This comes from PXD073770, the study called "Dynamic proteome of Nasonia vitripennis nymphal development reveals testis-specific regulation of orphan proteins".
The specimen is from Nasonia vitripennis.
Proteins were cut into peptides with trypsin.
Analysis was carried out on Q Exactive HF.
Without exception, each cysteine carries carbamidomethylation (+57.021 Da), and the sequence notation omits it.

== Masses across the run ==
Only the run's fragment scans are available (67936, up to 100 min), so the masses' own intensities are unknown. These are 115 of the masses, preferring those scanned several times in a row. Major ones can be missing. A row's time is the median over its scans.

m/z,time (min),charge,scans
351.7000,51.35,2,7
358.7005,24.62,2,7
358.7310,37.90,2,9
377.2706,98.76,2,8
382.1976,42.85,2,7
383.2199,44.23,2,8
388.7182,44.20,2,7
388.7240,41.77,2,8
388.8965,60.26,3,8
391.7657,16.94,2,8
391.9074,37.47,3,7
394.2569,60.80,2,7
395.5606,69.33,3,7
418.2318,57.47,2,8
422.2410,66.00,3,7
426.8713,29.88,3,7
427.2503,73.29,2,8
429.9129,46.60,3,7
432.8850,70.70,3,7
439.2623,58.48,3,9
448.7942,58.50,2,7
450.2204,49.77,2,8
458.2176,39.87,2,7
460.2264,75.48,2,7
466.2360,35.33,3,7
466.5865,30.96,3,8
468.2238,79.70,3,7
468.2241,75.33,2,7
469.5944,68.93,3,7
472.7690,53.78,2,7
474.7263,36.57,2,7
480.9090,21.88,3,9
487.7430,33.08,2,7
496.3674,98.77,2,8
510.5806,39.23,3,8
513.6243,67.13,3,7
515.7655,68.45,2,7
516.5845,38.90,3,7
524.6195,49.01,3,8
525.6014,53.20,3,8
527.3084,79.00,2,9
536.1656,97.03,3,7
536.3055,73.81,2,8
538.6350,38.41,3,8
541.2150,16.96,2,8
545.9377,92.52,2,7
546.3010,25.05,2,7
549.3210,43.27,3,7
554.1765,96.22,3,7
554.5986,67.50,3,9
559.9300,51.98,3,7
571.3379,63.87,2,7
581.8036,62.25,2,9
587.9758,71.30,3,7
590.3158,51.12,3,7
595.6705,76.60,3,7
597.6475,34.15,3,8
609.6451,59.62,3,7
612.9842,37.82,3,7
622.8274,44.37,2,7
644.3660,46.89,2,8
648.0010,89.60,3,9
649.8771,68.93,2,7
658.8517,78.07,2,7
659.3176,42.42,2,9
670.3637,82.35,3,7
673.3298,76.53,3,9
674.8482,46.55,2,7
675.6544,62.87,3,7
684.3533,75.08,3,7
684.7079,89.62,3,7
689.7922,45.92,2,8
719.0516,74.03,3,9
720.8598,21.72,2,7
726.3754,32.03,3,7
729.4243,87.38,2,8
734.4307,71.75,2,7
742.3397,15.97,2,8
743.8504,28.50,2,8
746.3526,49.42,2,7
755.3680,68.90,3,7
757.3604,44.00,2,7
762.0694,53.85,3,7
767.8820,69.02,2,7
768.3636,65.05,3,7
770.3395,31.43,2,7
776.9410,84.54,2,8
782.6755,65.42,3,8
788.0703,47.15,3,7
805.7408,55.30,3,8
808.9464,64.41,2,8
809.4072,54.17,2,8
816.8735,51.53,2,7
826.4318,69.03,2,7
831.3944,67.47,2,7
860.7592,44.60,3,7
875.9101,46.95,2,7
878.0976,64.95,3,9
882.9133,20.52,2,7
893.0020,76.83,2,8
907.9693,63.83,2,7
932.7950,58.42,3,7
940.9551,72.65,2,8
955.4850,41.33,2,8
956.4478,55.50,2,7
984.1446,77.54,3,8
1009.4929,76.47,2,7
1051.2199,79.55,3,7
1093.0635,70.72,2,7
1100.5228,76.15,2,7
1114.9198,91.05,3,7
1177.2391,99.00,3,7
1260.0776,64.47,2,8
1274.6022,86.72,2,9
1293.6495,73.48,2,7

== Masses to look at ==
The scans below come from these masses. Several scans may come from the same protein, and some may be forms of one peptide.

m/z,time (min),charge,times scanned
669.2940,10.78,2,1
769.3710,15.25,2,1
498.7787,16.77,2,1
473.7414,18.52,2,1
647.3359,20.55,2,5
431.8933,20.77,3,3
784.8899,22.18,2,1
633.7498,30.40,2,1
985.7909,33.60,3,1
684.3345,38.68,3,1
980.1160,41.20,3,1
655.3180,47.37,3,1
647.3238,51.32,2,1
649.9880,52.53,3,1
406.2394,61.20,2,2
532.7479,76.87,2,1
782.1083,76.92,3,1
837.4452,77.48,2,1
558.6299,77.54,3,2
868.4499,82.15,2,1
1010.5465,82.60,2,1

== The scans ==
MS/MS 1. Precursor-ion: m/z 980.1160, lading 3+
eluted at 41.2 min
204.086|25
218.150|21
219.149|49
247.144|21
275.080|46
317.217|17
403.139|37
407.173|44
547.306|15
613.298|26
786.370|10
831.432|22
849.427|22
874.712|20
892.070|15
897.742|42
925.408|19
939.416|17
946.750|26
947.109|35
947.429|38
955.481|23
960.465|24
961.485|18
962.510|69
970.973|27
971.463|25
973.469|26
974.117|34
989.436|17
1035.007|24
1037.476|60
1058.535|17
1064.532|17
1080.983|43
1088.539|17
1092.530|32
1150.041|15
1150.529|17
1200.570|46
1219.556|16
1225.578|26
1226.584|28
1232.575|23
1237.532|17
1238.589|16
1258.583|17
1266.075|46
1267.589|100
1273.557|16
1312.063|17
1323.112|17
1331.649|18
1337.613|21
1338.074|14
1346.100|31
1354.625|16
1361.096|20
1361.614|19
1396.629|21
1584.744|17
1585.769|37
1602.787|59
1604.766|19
Matched peaks:
y2: 218.15
a2: 219.15
b2: 247.14
y3: 317.22
b3: 407.17
y5: 547.31
y10^2+: 613.30
y7: 831.43
y22^3+: 897.74
b15^2+: 925.41
y8: 960.47
y16^2+: 970.97
precursor-17^3+: 974.12
b16^2+: 989.44
y17^2+: 1035.01
y9: 1088.54
y18^2+: 1092.53
y19^2+: 1150.04
y20^2+: 1200.57
y10: 1225.58
y10 iso1: 1226.58
b20-18^2+: 1237.53
y21^2+: 1266.08
y11-17: 1337.61
y22^2+: 1346.10
y11: 1354.63
Leading candidate: VFCMTDDKEDKTLEHQEHFTEVAK as its M+1 isotope
Confidence: 99%
Other candidates: none found

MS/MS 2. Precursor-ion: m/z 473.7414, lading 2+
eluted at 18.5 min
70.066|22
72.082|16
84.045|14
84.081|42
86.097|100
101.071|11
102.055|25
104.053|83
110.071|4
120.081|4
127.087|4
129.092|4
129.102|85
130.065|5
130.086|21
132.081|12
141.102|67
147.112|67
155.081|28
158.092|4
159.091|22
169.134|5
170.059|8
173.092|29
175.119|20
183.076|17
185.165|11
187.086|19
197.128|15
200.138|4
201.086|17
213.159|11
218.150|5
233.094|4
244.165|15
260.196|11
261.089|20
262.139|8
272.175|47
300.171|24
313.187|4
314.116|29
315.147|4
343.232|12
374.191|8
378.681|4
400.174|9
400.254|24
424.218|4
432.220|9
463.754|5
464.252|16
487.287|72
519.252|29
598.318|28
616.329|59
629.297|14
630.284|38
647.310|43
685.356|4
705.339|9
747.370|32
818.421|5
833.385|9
Matched peaks:
imm Q-17: 84.05
imm K-17: 84.08
imm L/I: 86.10
imm Q: 101.07
y1-18: 129.10
y1-17: 130.09
y1: 147.11
imm W: 159.09
a2: 272.18
b2: 300.17
y4: 432.22
y5: 519.25
b5: 629.30
y6-17: 630.28
y6: 647.31
y7: 833.39
Leading candidate: LWQSNGNK
Confidence: 99%
Other candidates: none found

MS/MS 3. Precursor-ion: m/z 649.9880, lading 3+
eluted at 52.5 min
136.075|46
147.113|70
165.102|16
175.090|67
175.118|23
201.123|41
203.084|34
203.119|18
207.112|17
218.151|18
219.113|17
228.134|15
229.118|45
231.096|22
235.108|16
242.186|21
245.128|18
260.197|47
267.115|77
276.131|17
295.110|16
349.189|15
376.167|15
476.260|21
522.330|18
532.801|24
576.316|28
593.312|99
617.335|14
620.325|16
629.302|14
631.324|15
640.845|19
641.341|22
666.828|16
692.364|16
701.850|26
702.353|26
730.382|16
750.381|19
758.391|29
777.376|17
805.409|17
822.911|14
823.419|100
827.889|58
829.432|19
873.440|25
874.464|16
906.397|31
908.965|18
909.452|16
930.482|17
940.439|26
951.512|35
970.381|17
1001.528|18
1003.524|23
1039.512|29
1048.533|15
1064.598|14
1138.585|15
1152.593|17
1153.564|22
Matched peaks:
imm Y: 136.08
y1: 147.11
a2: 175.09
y2-17: 201.12
b2: 203.08
y2: 218.15
y3: 349.19
int(PFM): 376.17
y5: 593.31
y11^2+: 620.33
y12^2+: 701.85
y12^2+ iso1: 702.35
y13^2+: 758.39
y14^2+: 822.91
y7: 829.43
y15^2+: 873.44
y16^2+: 908.97
y8: 930.48
y9: 1001.53
y10: 1138.59
Leading candidate: MATELYTHATHVPFMAK
Confidence: 99%
Other candidates: none found

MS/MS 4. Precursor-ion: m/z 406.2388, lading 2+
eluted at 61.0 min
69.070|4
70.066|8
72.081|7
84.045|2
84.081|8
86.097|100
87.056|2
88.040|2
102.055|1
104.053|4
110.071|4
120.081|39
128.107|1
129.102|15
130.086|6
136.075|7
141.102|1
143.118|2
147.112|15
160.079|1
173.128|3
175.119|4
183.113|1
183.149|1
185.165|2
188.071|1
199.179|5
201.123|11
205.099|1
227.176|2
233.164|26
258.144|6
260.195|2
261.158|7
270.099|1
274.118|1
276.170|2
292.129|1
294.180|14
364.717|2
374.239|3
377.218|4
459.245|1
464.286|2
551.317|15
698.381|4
Matched peaks:
imm K-17: 84.08
imm L/I: 86.10
imm F: 120.08
y1-18: 129.10
y1-17: 130.09
y1: 147.11
a2: 233.16
int(SGI): 258.14
b2: 261.16
int(FSG-18): 274.12
y2-18: 276.17
int(FSG): 292.13
y2: 294.18
y4: 464.29
y5: 551.32
y6: 698.38
Leading candidate: IFSGIFK
Confidence: 95%
Other candidates: none found

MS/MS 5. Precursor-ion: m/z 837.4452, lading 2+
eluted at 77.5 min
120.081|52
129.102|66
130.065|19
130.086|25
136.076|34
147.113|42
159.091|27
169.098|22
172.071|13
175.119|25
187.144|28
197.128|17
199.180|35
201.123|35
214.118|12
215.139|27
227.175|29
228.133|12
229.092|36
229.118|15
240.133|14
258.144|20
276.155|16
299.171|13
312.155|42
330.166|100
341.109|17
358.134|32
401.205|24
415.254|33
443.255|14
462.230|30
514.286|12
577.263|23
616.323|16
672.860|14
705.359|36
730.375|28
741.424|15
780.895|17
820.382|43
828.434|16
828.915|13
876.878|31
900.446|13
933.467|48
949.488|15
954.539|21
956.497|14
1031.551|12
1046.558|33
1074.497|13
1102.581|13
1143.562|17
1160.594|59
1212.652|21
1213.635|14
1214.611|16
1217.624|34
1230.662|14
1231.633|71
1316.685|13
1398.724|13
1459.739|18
Matched peaks:
y1-18: 129.10
y1-17: 130.09
y1: 147.11
imm W: 159.09
a2: 187.14
b2-18: 197.13
int(LL-28): 199.18
int(DI-28): 201.12
b2: 215.14
int(LL): 227.18
int(NL): 228.13
int(DI): 229.12
y2-18: 258.14
y2: 276.16
int(IAN): 299.17
b3-18: 312.16
b3: 330.17
int(TDIA): 401.21
a4: 415.25
b4: 443.26
y3: 462.23
b5: 514.29
y4: 577.26
y10^2+: 616.32
y11^2+: 672.86
y5: 705.36
y12^2+: 730.38
y13^2+: 780.90
y6: 820.38
precursor-18^2+: 828.43
y7: 933.47
y8: 1046.56
y9-17: 1143.56
y9: 1160.59
b11: 1212.65
y10-17: 1214.61
y10: 1231.63
b12: 1398.72
y12: 1459.74
Leading candidate: LTDIANLLDKDWEK
Confidence: 90%
Other candidates: none found

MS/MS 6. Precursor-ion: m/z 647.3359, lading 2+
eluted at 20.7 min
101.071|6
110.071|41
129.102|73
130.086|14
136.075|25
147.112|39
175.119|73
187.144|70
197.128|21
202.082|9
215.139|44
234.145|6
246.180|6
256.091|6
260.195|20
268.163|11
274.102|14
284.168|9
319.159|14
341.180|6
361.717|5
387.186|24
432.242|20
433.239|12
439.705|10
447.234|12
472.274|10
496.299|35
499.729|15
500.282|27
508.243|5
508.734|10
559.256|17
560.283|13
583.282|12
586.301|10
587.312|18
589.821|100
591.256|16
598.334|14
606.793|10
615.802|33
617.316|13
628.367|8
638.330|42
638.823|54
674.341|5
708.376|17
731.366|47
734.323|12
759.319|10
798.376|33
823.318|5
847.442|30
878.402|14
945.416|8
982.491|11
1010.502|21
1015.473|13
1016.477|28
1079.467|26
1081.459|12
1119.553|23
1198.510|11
Matched peaks:
imm H: 110.07
y1: 175.12
a3: 202.08
y4: 496.30
b11^2+: 560.28
b6: 586.30
y11^2+: 589.82
precursor-18^2+: 638.33
precursor-17^2+: 638.82
y6: 708.38
b8: 798.38
y7-17: 847.44
b10: 982.49
b11: 1119.55
Leading candidate: DGGLSRPDAIHR
Confidence: 90%
Other candidates: none found

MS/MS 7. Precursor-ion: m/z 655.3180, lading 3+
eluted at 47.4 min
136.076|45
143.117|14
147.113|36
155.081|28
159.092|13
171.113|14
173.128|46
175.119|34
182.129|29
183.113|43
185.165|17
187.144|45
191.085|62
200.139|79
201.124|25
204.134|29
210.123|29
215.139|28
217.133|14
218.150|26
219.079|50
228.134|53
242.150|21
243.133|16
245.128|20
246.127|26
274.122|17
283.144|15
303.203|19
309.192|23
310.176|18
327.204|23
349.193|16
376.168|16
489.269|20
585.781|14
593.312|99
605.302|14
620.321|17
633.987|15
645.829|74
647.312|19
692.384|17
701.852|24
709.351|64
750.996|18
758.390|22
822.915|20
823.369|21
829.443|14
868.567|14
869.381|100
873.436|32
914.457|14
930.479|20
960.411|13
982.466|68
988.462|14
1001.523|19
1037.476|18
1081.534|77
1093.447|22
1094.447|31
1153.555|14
Compared with scan 3, this peptide measures about 15.99 Da heavier. Shared peaks include scan 3's y7, y8, y9, y11^2+, y12^2+, y13^2+, y14^2+ and y15^2+. Shifted by that mass: that scan's b2 to 219.08.
Matched peaks:
imm Y: 136.08
y1: 147.11
b2-64: 155.08
a2: 191.09
y2-18: 200.14
y2-17: 201.12
y2: 218.15
b2: 219.08
y3: 349.19
int(PFM): 376.17
y5: 593.31
y11^2+: 620.32
precursor-64^3+: 633.99
y6: 692.38
y12^2+: 701.85
y13^2+: 758.39
y14^2+: 822.92
y7: 829.44
y15^2+: 873.44
y8: 930.48
y9: 1001.52
Leading candidate: M[Oxidation]ATELYTHATHVPFMAK
Confidence: 99%
Other candidates: none found
Probably co-isolated: QVVICGYGEVGK (2+, m/z 654.84): y2 204.13, b2 228.13, y3 303.20, b3 327.20, y5 489.27, y7 709.35, y8 869.38, y9 982.47, y10 1081.53

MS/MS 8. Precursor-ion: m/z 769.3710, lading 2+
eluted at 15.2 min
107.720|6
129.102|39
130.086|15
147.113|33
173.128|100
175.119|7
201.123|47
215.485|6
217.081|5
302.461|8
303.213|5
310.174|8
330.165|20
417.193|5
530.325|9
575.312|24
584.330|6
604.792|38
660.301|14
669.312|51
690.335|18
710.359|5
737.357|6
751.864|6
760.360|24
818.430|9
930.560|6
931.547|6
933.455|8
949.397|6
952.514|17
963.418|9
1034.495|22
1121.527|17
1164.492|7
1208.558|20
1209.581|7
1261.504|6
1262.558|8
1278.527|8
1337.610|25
Matched peaks:
y1-18: 129.10
y1-17: 130.09
y1: 147.11
a2: 173.13
b2: 201.12
int(ES): 217.08
b3: 330.17
b4: 417.19
y5: 575.31
y11^2+: 604.79
y12-18^2+: 660.30
y12^2+: 669.31
y6: 690.34
precursor-18^2+: 760.36
y7: 818.43
y8: 933.46
b9: 963.42
y9: 1034.50
y10: 1121.53
b11: 1164.49
y11: 1208.56
b12-17: 1261.50
b12: 1278.53
y12: 1337.61
Leading candidate: SIESSTDKDSNNIK
Confidence: 99%
Other candidates: none found

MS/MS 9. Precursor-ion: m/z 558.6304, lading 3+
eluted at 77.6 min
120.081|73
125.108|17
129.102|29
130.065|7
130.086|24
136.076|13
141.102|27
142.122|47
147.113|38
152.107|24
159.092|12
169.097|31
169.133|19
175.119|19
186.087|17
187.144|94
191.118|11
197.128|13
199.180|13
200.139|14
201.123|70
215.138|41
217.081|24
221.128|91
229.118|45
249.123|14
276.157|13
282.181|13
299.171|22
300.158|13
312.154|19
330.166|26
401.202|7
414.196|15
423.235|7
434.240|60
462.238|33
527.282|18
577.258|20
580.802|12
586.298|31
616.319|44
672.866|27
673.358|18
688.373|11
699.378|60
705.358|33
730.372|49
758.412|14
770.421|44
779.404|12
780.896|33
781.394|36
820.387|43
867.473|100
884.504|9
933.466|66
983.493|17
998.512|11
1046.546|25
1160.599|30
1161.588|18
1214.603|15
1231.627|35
Same neutral mass as scan 5, in a different charge state and at about the same time. Shared peaks include that scan's y7, y8, y9, y10, y10^2+, y11^2+, y12^2+ and y13^2+.
Matched peaks:
y1-18: 129.10
y1-17: 130.09
y1: 147.11
imm W: 159.09
a2: 187.14
b2-18: 197.13
b2: 215.14
y2: 276.16
int(IAN): 299.17
int(DIA): 300.16
b3-18: 312.15
b3: 330.17
int(TDIA): 401.20
int(DIAN): 414.20
y3: 462.24
y4: 577.26
y9^2+: 580.80
y10^2+: 616.32
y11^2+: 672.87
y5: 705.36
y12^2+: 730.37
y13^2+: 780.90
y13^2+ iso1: 781.39
y6: 820.39
y7: 933.47
y8: 1046.55
y9: 1160.60
y10-17: 1214.60
y10: 1231.63
Leading candidate: LTDIANLLDKDWEK
Confidence: 99%
Other candidates: none found
Probably co-isolated: TFPALTYFR (2+, m/z 558.30): y1 175.12, b2 249.12, y4 586.30, y5 699.38, y6 770.42, y7 867.47

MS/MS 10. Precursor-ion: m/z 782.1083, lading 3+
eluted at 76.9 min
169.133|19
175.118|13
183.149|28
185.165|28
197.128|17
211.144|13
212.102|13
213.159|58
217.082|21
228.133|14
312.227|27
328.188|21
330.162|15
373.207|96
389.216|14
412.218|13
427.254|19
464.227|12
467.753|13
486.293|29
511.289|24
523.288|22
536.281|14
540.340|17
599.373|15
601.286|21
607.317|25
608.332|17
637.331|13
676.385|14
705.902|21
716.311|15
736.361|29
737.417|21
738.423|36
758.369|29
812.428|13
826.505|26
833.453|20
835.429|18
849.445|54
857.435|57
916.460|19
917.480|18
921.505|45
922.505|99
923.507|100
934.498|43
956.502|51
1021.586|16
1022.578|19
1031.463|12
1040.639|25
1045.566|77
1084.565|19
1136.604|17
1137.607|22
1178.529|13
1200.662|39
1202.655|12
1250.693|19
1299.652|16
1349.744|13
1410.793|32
Matched peaks:
a2: 169.13
b2: 197.13
y3: 373.21
int(PKGE): 412.22
b9^2+: 467.75
y4: 486.29
b5: 511.29
y5: 599.37
b6: 608.33
y12^2+: 705.90
y7: 826.51
b8: 833.45
b9-17: 917.48
b17-17^2+: 921.51
b9: 934.50
y9: 1040.64
y10: 1200.66
y12: 1410.79
Leading candidate: VPKGEPPQTPICTLNILLPEK
Confidence: 90%
Other candidates: none found
Probably co-isolated: KGSLEDQVVQTNPVLEAFGNAK (3+, m/z 782.07): y4 389.22, y5 536.28, y6 607.32, y7 736.36, b7 758.37, y8 849.45, b8 857.44, b9 956.50, y10 1045.57, b10 1084.57, b12 1299.65

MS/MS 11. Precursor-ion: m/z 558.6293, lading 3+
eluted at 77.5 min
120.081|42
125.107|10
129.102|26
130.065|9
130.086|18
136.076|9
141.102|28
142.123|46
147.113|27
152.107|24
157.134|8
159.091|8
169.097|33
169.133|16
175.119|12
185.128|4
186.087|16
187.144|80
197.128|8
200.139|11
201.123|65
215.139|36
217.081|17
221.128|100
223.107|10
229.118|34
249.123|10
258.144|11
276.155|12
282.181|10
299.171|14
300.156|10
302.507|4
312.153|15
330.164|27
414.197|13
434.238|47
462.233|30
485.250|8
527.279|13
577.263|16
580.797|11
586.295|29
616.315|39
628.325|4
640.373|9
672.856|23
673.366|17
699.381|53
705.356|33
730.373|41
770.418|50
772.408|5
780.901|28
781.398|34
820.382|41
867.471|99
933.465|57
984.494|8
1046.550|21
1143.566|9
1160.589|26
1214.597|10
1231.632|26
Same precursor as scan 9 and at about the same time. Recurring here: scan 9's y8, y9, y9^2+, y10, y10^2+, y11^2+, y12^2+ and y13^2+.
Matched peaks:
y1-18: 129.10
y1-17: 130.09
y1: 147.11
int(IA-28): 157.13
imm W: 159.09
int(IA): 185.13
int(AN): 186.09
a2: 187.14
b2-18: 197.13
int(DI-28): 201.12
b2: 215.14
int(TD): 217.08
y3-17^2+: 223.11
int(DI): 229.12
y2-18: 258.14
y2: 276.16
int(IAN): 299.17
int(DIA): 300.16
b3-18: 312.15
b3: 330.16
int(DIAN): 414.20
y3: 462.23
y4: 577.26
y9^2+: 580.80
y10^2+: 616.32
b6: 628.33
y11^2+: 672.86
y5: 705.36
y12^2+: 730.37
y13^2+: 780.90
y13^2+ iso1: 781.40
y6: 820.38
y7: 933.47
y8: 1046.55
y9-17: 1143.57
y9: 1160.59
y10-17: 1214.60
y10: 1231.63
Leading candidate: LTDIANLLDKDWEK
Confidence: 99%
Other candidates: none found
Probably co-isolated: TFPALTYFR (2+, m/z 558.30): y1 175.12, b2 249.12, y3 485.25, y4 586.30, y5 699.38, y6 770.42, y7 867.47

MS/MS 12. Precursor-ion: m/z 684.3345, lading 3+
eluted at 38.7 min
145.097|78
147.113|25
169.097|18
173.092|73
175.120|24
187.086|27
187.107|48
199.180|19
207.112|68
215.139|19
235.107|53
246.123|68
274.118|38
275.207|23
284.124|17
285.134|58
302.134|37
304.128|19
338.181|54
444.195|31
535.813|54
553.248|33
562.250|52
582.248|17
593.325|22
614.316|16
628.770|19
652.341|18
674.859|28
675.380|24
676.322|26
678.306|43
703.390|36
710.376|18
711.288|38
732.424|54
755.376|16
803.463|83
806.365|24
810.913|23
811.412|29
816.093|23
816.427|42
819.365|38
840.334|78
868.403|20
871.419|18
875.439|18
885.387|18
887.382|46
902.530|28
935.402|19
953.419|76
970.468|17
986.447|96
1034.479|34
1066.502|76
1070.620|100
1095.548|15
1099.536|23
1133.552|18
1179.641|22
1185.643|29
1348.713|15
Matched peaks:
a2: 145.10
y1: 147.11
b2: 173.09
y3-17^2+: 187.11
y2: 275.21
b3-18: 284.12
b3: 302.13
y11^2+: 535.81
y12^2+: 593.33
y13^2+: 674.86
y14^2+: 710.38
y7: 732.42
y8: 803.46
y16^2+: 810.91
y16^2+ iso1: 811.41
y17^2+: 875.44
y9: 902.53
y11: 1070.62
y12: 1185.64
y13: 1348.71
Leading candidate: TAEESNAYDPAVAGSVVDKK
Confidence: 99%
Other candidates: none found

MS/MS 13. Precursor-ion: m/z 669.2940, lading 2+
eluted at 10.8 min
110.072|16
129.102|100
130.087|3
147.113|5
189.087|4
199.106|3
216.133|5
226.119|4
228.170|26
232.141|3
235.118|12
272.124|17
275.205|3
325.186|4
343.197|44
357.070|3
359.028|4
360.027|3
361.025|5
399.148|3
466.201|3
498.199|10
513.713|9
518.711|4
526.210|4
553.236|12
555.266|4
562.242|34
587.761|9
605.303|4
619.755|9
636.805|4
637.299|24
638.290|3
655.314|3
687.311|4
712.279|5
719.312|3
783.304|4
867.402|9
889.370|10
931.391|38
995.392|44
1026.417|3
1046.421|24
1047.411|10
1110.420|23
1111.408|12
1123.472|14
Matched peaks:
b2: 228.17
y2: 232.14
b3-18: 325.19
b3: 343.20
int(DPDA): 399.15
y9-64^2+: 466.20
y9^2+: 498.20
y4: 526.21
b5: 555.27
y11-64^2+: 587.76
y11^2+: 619.76
precursor-64^2+: 637.30
y6: 712.28
y7-64: 719.31
y7: 783.30
y9-64: 931.39
y9: 995.39
y10-64: 1046.42
y10: 1110.42
Leading candidate: VKDPDAADM[Oxidation]M[Oxidation]GR
Confidence: 99%
Other candidates: none found

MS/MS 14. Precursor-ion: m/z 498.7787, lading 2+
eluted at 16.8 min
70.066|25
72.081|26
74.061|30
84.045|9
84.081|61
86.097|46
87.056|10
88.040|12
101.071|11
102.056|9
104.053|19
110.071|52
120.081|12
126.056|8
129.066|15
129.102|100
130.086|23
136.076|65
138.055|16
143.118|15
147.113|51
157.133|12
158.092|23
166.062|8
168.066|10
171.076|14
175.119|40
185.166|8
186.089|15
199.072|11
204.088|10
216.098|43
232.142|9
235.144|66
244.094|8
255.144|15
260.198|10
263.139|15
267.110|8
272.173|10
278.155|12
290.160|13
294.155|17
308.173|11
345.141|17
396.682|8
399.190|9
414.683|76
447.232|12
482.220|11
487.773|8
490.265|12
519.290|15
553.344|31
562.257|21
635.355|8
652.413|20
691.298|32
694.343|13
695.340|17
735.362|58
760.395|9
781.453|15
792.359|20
Matched peaks:
imm V: 72.08
a1: 74.06
imm E-18: 84.05
imm K-17: 84.08
imm L/I: 86.10
imm N: 87.06
imm E: 102.06
imm H: 110.07
y1-18: 129.10
y1-17: 130.09
y1: 147.11
b2-17: 199.07
b2: 216.10
y2: 260.20
int(VGH): 294.16
b3: 345.14
precursor-17^2+: 490.27
y5: 553.34
y6: 652.41
y7: 781.45
Leading candidate: TNEVGHVIK
Confidence: 99%
Other candidates: none found

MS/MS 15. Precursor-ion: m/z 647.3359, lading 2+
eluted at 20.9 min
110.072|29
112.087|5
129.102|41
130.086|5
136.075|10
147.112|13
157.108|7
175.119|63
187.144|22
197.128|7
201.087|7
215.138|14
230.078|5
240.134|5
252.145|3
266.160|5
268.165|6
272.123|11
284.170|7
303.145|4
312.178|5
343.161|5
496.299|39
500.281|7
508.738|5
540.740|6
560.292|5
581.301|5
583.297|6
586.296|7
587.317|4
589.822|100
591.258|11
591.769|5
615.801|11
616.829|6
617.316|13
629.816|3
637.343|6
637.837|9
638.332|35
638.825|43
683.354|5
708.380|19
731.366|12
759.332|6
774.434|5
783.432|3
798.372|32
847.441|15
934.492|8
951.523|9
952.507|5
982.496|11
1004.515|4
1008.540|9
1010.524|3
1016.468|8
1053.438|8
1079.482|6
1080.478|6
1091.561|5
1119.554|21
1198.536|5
The same precursor as scan 6 and at about the same time. Recurring here: scan 6's b6, b8, b10, b11, y1, y4, y6 and y11^2+.
Matched peaks:
imm H: 110.07
imm R-17: 112.09
y1-18: 157.11
y1: 175.12
b3: 230.08
y2: 312.18
b4: 343.16
y4: 496.30
b6: 586.30
y11^2+: 589.82
precursor-18^2+: 638.33
precursor-17^2+: 638.83
b7: 683.35
y6: 708.38
b8: 798.37
y8-17: 934.49
y8: 951.52
b10: 982.50
a11: 1091.56
b11: 1119.55
Leading candidate: DGGLSRPDAIHR
Confidence: 99%
Other candidates: none found

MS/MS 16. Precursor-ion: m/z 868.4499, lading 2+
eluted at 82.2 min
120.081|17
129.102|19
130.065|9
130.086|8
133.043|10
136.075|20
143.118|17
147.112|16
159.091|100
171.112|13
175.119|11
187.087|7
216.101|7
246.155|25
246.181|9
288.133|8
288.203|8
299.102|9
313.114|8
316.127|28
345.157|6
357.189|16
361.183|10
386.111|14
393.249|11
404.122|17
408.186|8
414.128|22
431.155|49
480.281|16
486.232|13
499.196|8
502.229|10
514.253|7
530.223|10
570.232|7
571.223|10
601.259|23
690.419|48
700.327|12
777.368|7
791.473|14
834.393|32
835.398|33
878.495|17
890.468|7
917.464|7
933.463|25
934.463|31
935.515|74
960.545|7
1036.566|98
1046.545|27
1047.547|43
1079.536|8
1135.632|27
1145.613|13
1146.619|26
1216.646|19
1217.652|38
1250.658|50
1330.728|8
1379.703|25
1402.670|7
Matched peaks:
imm F: 120.08
y1-18: 129.10
y1-17: 130.09
a2: 143.12
y1: 147.11
imm W: 159.09
b2: 171.11
y2: 246.18
int(WE-28): 288.13
int(WE): 316.13
b3: 357.19
y3: 393.25
int(WED): 431.16
y4: 480.28
b4: 486.23
int(VWED): 530.22
b5: 601.26
y6: 690.42
b6: 700.33
y8: 878.50
y9: 935.52
y10: 1036.57
y11: 1135.63
y12: 1250.66
y13: 1379.70
Leading candidate: AVWEDVTGSTPLSFVK
Confidence: 99%
Other candidates: none found
Probably co-isolated: ENCIAVIVGTVTDDAR (2+, m/z 866.93): y1 175.12, y2 246.16, y3 361.18, b3 404.12, y7 777.37, y8 834.39, y9 933.46, y10 1046.55, y11 1145.61, y12 1216.65

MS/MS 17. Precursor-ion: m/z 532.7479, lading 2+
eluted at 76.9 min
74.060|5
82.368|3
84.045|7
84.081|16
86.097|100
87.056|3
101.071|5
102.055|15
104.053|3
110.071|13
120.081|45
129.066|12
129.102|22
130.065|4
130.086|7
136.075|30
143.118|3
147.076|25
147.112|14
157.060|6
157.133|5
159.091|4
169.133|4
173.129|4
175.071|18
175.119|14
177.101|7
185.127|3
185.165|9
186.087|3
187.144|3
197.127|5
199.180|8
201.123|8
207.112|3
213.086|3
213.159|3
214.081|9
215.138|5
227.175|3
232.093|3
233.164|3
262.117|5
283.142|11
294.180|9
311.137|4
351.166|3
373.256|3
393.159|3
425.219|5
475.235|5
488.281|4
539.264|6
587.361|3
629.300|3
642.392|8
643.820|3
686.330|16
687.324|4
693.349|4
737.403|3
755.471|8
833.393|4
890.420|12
Matched peaks:
imm K-17: 84.08
imm N: 87.06
imm M: 104.05
imm F: 120.08
y1-18: 129.10
y1-17: 130.09
a2: 147.08
y1: 147.11
b2-18: 157.06
b2: 175.07
b3-18: 214.08
b3: 232.09
y2: 294.18
int(FNM): 393.16
y3: 425.22
y4: 539.26
y5: 686.33
y6: 833.39
y7: 890.42
Leading candidate: SSGFFNMFK
Confidence: 99%
Other candidates: none found

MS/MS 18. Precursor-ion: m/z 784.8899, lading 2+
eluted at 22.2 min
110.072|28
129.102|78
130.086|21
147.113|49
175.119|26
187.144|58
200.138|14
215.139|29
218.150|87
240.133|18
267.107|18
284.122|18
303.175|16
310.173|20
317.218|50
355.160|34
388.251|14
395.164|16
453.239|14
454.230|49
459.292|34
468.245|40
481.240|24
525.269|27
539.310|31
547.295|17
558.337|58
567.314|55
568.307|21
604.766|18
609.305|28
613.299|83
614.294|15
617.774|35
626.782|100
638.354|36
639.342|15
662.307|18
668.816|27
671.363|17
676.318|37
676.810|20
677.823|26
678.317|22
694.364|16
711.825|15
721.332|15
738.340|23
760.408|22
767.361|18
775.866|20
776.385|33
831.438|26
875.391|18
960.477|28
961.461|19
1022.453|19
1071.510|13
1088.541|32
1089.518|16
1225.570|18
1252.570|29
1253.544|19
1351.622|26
Matched peaks:
imm H: 110.07
y1-18: 129.10
y1-17: 130.09
y1: 147.11
a2: 187.14
y2-18: 200.14
b2: 215.14
y2: 218.15
int(EH): 267.11
y3: 317.22
int(EHQ): 395.16
b4: 481.24
b5: 609.31
y10^2+: 613.30
b10-18^2+: 617.77
b10^2+: 626.78
y11-18^2+: 668.82
b11^2+: 676.32
y11^2+: 677.82
y6: 694.36
b12^2+: 711.83
b6: 738.34
precursor-17^2+: 776.39
y7: 831.44
b7: 875.39
y8: 960.48
b8: 1022.45
y9-17: 1071.51
y9: 1088.54
b10: 1252.57
b11: 1351.62
Leading candidate: TLEHQEHFTEVAK
Confidence: 99%
Other candidates: none found

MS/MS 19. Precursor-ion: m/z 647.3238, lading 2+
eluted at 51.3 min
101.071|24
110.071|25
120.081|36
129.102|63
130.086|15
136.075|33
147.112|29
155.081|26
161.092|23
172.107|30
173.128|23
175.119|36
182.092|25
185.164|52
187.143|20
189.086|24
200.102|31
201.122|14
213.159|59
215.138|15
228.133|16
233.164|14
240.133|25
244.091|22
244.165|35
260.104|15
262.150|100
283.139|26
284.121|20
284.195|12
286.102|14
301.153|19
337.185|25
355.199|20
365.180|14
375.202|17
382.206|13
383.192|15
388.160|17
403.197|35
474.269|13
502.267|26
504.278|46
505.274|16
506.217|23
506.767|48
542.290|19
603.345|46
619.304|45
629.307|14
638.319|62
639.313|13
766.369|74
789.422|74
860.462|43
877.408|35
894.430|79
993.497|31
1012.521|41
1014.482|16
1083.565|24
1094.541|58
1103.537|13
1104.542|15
Matched peaks:
a1: 101.07
imm F: 120.08
a2: 172.11
int(TV-28): 173.13
y1: 175.12
b2-18: 182.09
b2: 200.10
int(TV): 201.12
int(VQ): 228.13
y2: 262.15
b3-18: 283.14
b3-17: 284.12
b3: 301.15
int(VQF): 375.20
b4-18: 382.21
b4-17: 383.19
y4: 506.22
y5: 619.30
precursor-18^2+: 638.32
y6: 766.37
y7-17: 877.41
y7: 894.43
y8: 993.50
b9-18: 1014.48
y9: 1094.54
Leading candidate: QATVQFLEDSR
Confidence: 99%
Other candidates: none found

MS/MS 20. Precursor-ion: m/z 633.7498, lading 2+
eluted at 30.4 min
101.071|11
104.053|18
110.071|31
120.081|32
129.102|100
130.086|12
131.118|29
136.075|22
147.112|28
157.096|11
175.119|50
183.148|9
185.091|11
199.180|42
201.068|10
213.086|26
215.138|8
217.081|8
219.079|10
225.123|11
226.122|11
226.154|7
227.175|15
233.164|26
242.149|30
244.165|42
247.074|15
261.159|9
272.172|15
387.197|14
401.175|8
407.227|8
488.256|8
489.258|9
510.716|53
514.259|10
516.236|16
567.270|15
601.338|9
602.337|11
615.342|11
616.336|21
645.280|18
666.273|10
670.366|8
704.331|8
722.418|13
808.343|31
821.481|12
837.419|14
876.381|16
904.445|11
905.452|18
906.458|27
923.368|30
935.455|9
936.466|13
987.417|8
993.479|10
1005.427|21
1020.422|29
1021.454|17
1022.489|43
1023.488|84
Matched peaks:
imm M: 104.05
imm Y: 136.08
y1: 175.12
a2: 219.08
b2: 247.07
y3: 387.20
y8^2+: 510.72
y4: 516.24
y5: 645.28
y6: 808.34
y7: 923.37
y8: 1020.42
Leading candidate: MDPDYEEPDR
Confidence: 99%
Other candidates: none found

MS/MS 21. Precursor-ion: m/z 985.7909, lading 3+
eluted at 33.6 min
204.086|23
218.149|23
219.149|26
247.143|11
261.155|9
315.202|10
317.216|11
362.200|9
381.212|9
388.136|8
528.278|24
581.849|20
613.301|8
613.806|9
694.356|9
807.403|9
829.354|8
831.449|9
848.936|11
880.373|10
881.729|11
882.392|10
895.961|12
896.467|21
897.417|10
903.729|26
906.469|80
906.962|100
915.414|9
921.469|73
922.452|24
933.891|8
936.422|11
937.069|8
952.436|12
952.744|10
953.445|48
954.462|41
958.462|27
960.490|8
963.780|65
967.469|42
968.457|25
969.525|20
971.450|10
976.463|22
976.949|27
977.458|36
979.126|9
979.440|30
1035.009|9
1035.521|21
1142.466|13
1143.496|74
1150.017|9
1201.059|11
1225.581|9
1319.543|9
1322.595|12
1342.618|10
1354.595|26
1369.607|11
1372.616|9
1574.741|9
Matched peaks:
y2: 218.15
a2: 219.15
b2: 247.14
y3: 317.22
y10^2+: 613.30
y10^2+ iso1: 613.81
y7: 831.45
y14^2+: 848.94
y8: 960.49
precursor-64^3+: 963.78
precursor-18^3+: 979.13
precursor-17^3+: 979.44
y17^2+: 1035.01
b9: 1142.47
y10: 1225.58
Leading candidate: VFCM[Oxidation]TDDKEDKTLEHQEHFTEVAK as its M+2 isotope
Confidence: 75%
Other candidates: none found

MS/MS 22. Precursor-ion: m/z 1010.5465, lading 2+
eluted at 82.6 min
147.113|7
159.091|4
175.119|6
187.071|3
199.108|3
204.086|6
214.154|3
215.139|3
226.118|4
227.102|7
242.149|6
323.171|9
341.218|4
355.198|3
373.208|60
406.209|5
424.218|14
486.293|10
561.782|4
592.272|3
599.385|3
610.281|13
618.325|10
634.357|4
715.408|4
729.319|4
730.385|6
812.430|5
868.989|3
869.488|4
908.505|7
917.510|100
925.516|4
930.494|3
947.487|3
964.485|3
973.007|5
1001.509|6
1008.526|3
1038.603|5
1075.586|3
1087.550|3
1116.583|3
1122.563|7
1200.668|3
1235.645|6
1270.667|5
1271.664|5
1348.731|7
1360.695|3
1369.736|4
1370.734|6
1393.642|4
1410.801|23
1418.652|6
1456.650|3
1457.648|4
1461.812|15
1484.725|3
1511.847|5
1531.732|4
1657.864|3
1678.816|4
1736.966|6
Compared with scan 10, the neutral mass is about 324.22 Da lighter. Shared peaks include scan 10's y3, y4, y5, y10 and y12. Shifted by that mass: scan 10's b5 to 187.07 (b2 here), b9 to 610.28 (b6 here).
Matched peaks:
y1: 147.11
b2: 187.07
int(TP): 199.11
int(TL): 215.14
int(PQ): 226.12
int(EP): 227.10
int(PPQ): 323.17
int(LNI): 341.22
y3-18: 355.20
y3: 373.21
int(PPQT): 424.22
y4: 486.29
b6-18: 592.27
y5: 599.39
b6: 610.28
int(PPQTPI): 634.36
y15^2+: 868.99
y15^2+ iso1: 869.49
y16-18^2+: 908.51
y16^2+: 917.51
y10: 1200.67
y12: 1410.80
y13: 1511.85
y15: 1736.97
Leading candidate: GEPPQTPICTLNILLPEK
Confidence: 99%
Other candidates: none found

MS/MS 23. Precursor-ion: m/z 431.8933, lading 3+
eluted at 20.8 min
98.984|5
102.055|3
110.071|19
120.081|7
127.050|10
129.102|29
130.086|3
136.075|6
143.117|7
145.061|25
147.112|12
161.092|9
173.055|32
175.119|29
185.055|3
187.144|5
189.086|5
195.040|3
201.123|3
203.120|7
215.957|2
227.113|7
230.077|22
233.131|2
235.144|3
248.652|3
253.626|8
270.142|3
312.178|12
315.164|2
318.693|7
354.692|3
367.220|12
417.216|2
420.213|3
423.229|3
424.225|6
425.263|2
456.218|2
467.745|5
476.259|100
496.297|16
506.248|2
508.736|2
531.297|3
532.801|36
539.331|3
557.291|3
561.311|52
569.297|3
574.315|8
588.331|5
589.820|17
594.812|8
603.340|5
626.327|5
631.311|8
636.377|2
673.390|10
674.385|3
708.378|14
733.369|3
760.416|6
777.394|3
The same neutral mass as scan 6, in a different charge state and at about the same time. The peaks in common include scan 6's y1, y4, y6 and y11^2+.
Matched peaks:
imm H: 110.07
a2: 145.06
b2: 173.06
y1: 175.12
int(LS): 201.12
b3: 230.08
y4^2+: 248.65
y2: 312.18
int(GGLS): 315.16
y6^2+: 354.69
y7-17^2+: 424.23
y3: 425.26
int(SRPD): 456.22
y8-17^2+: 467.75
y8^2+: 476.26
y4: 496.30
y9^2+: 532.80
y10^2+: 561.31
y11^2+: 589.82
y6: 708.38
Leading candidate: DGGLSRPDAIHR
Confidence: 99%
Other candidates: none found

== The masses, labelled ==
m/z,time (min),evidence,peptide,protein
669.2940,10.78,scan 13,VKDPDAADM[Oxidation]M[Oxidation]GR,Ankyrin-2-like (A0A7M7Q4M8)
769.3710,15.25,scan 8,SIESSTDKDSNNIK,Ankyrin-2-like (A0A7M7Q4M8)
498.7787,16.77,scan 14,TNEVGHVIK,Ankyrin-2-like (A0A7M7Q4M8)
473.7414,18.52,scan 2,LWQSNGNK,Ankyrin-2-like (A0A7M7Q4M8)
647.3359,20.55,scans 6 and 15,DGGLSRPDAIHR,Ankyrin-2-like (A0A7M7Q4M8)
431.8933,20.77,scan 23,DGGLSRPDAIHR,Ankyrin-2-like (A0A7M7Q4M8)
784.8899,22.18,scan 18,TLEHQEHFTEVAK,Ankyrin-2-like (A0A7M7Q4M8)
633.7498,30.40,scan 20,MDPDYEEPDR,Ankyrin-2-like (A0A7M7Q4M8)
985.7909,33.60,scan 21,VFCM[Oxidation]TDDKEDKTLEHQEHFTEVAK as its M+2 isotope (uncertain),"Ankyrin-2-like (A0A7M7Q4M8), if the peptide is right"
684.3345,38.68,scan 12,TAEESNAYDPAVAGSVVDKK,Ankyrin-2-like (A0A7M7Q4M8)
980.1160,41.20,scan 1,VFCMTDDKEDKTLEHQEHFTEVAK as its M+1 isotope,Ankyrin-2-like (A0A7M7Q4M8)
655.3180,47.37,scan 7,M[Oxidation]ATELYTHATHVPFMAK,Ankyrin-2-like (A0A7M7Q4M8)
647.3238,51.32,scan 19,QATVQFLEDSR,Ankyrin-2-like (A0A7M7Q4M8)
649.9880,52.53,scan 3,MATELYTHATHVPFMAK,Ankyrin-2-like (A0A7M7Q4M8)
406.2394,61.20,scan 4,IFSGIFK,Ankyrin-2-like (A0A7M7Q4M8)
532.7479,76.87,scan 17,SSGFFNMFK,Ankyrin-2-like (A0A7M7Q4M8)
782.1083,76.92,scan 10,VPKGEPPQTPICTLNILLPEK,Ankyrin-2-like (A0A7M7Q4M8)
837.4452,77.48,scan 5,LTDIANLLDKDWEK,Ankyrin-2-like (A0A7M7Q4M8)
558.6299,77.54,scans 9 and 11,LTDIANLLDKDWEK,Ankyrin-2-like (A0A7M7Q4M8)
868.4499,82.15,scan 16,AVWEDVTGSTPLSFVK,Ankyrin-2-like (A0A7M7Q4M8)
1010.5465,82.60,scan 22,GEPPQTPICTLNILLPEK,Ankyrin-2-like (A0A7M7Q4M8)

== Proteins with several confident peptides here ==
- Scans 1, 2, 3, 4, 5, 6, 7, 8, 9, 10, 11, 12, 13, 14, 15, 16, 17, 18, 19, 20, 22 and 23: 17 peptides of Ankyrin-2-like (A0A7M7Q4M8). These scans cover residues 1324-1339, 1366-1382, 1399-1422, 1470-1481, 1490-1510, 1534-1545, 1550-1563, 1596-1603, 1675-1684, 1808-1816, 2022-2028, 2066-2085, 2218-2226 and 2279-2303 of its 7638 residues. Scan 21 may belong here too.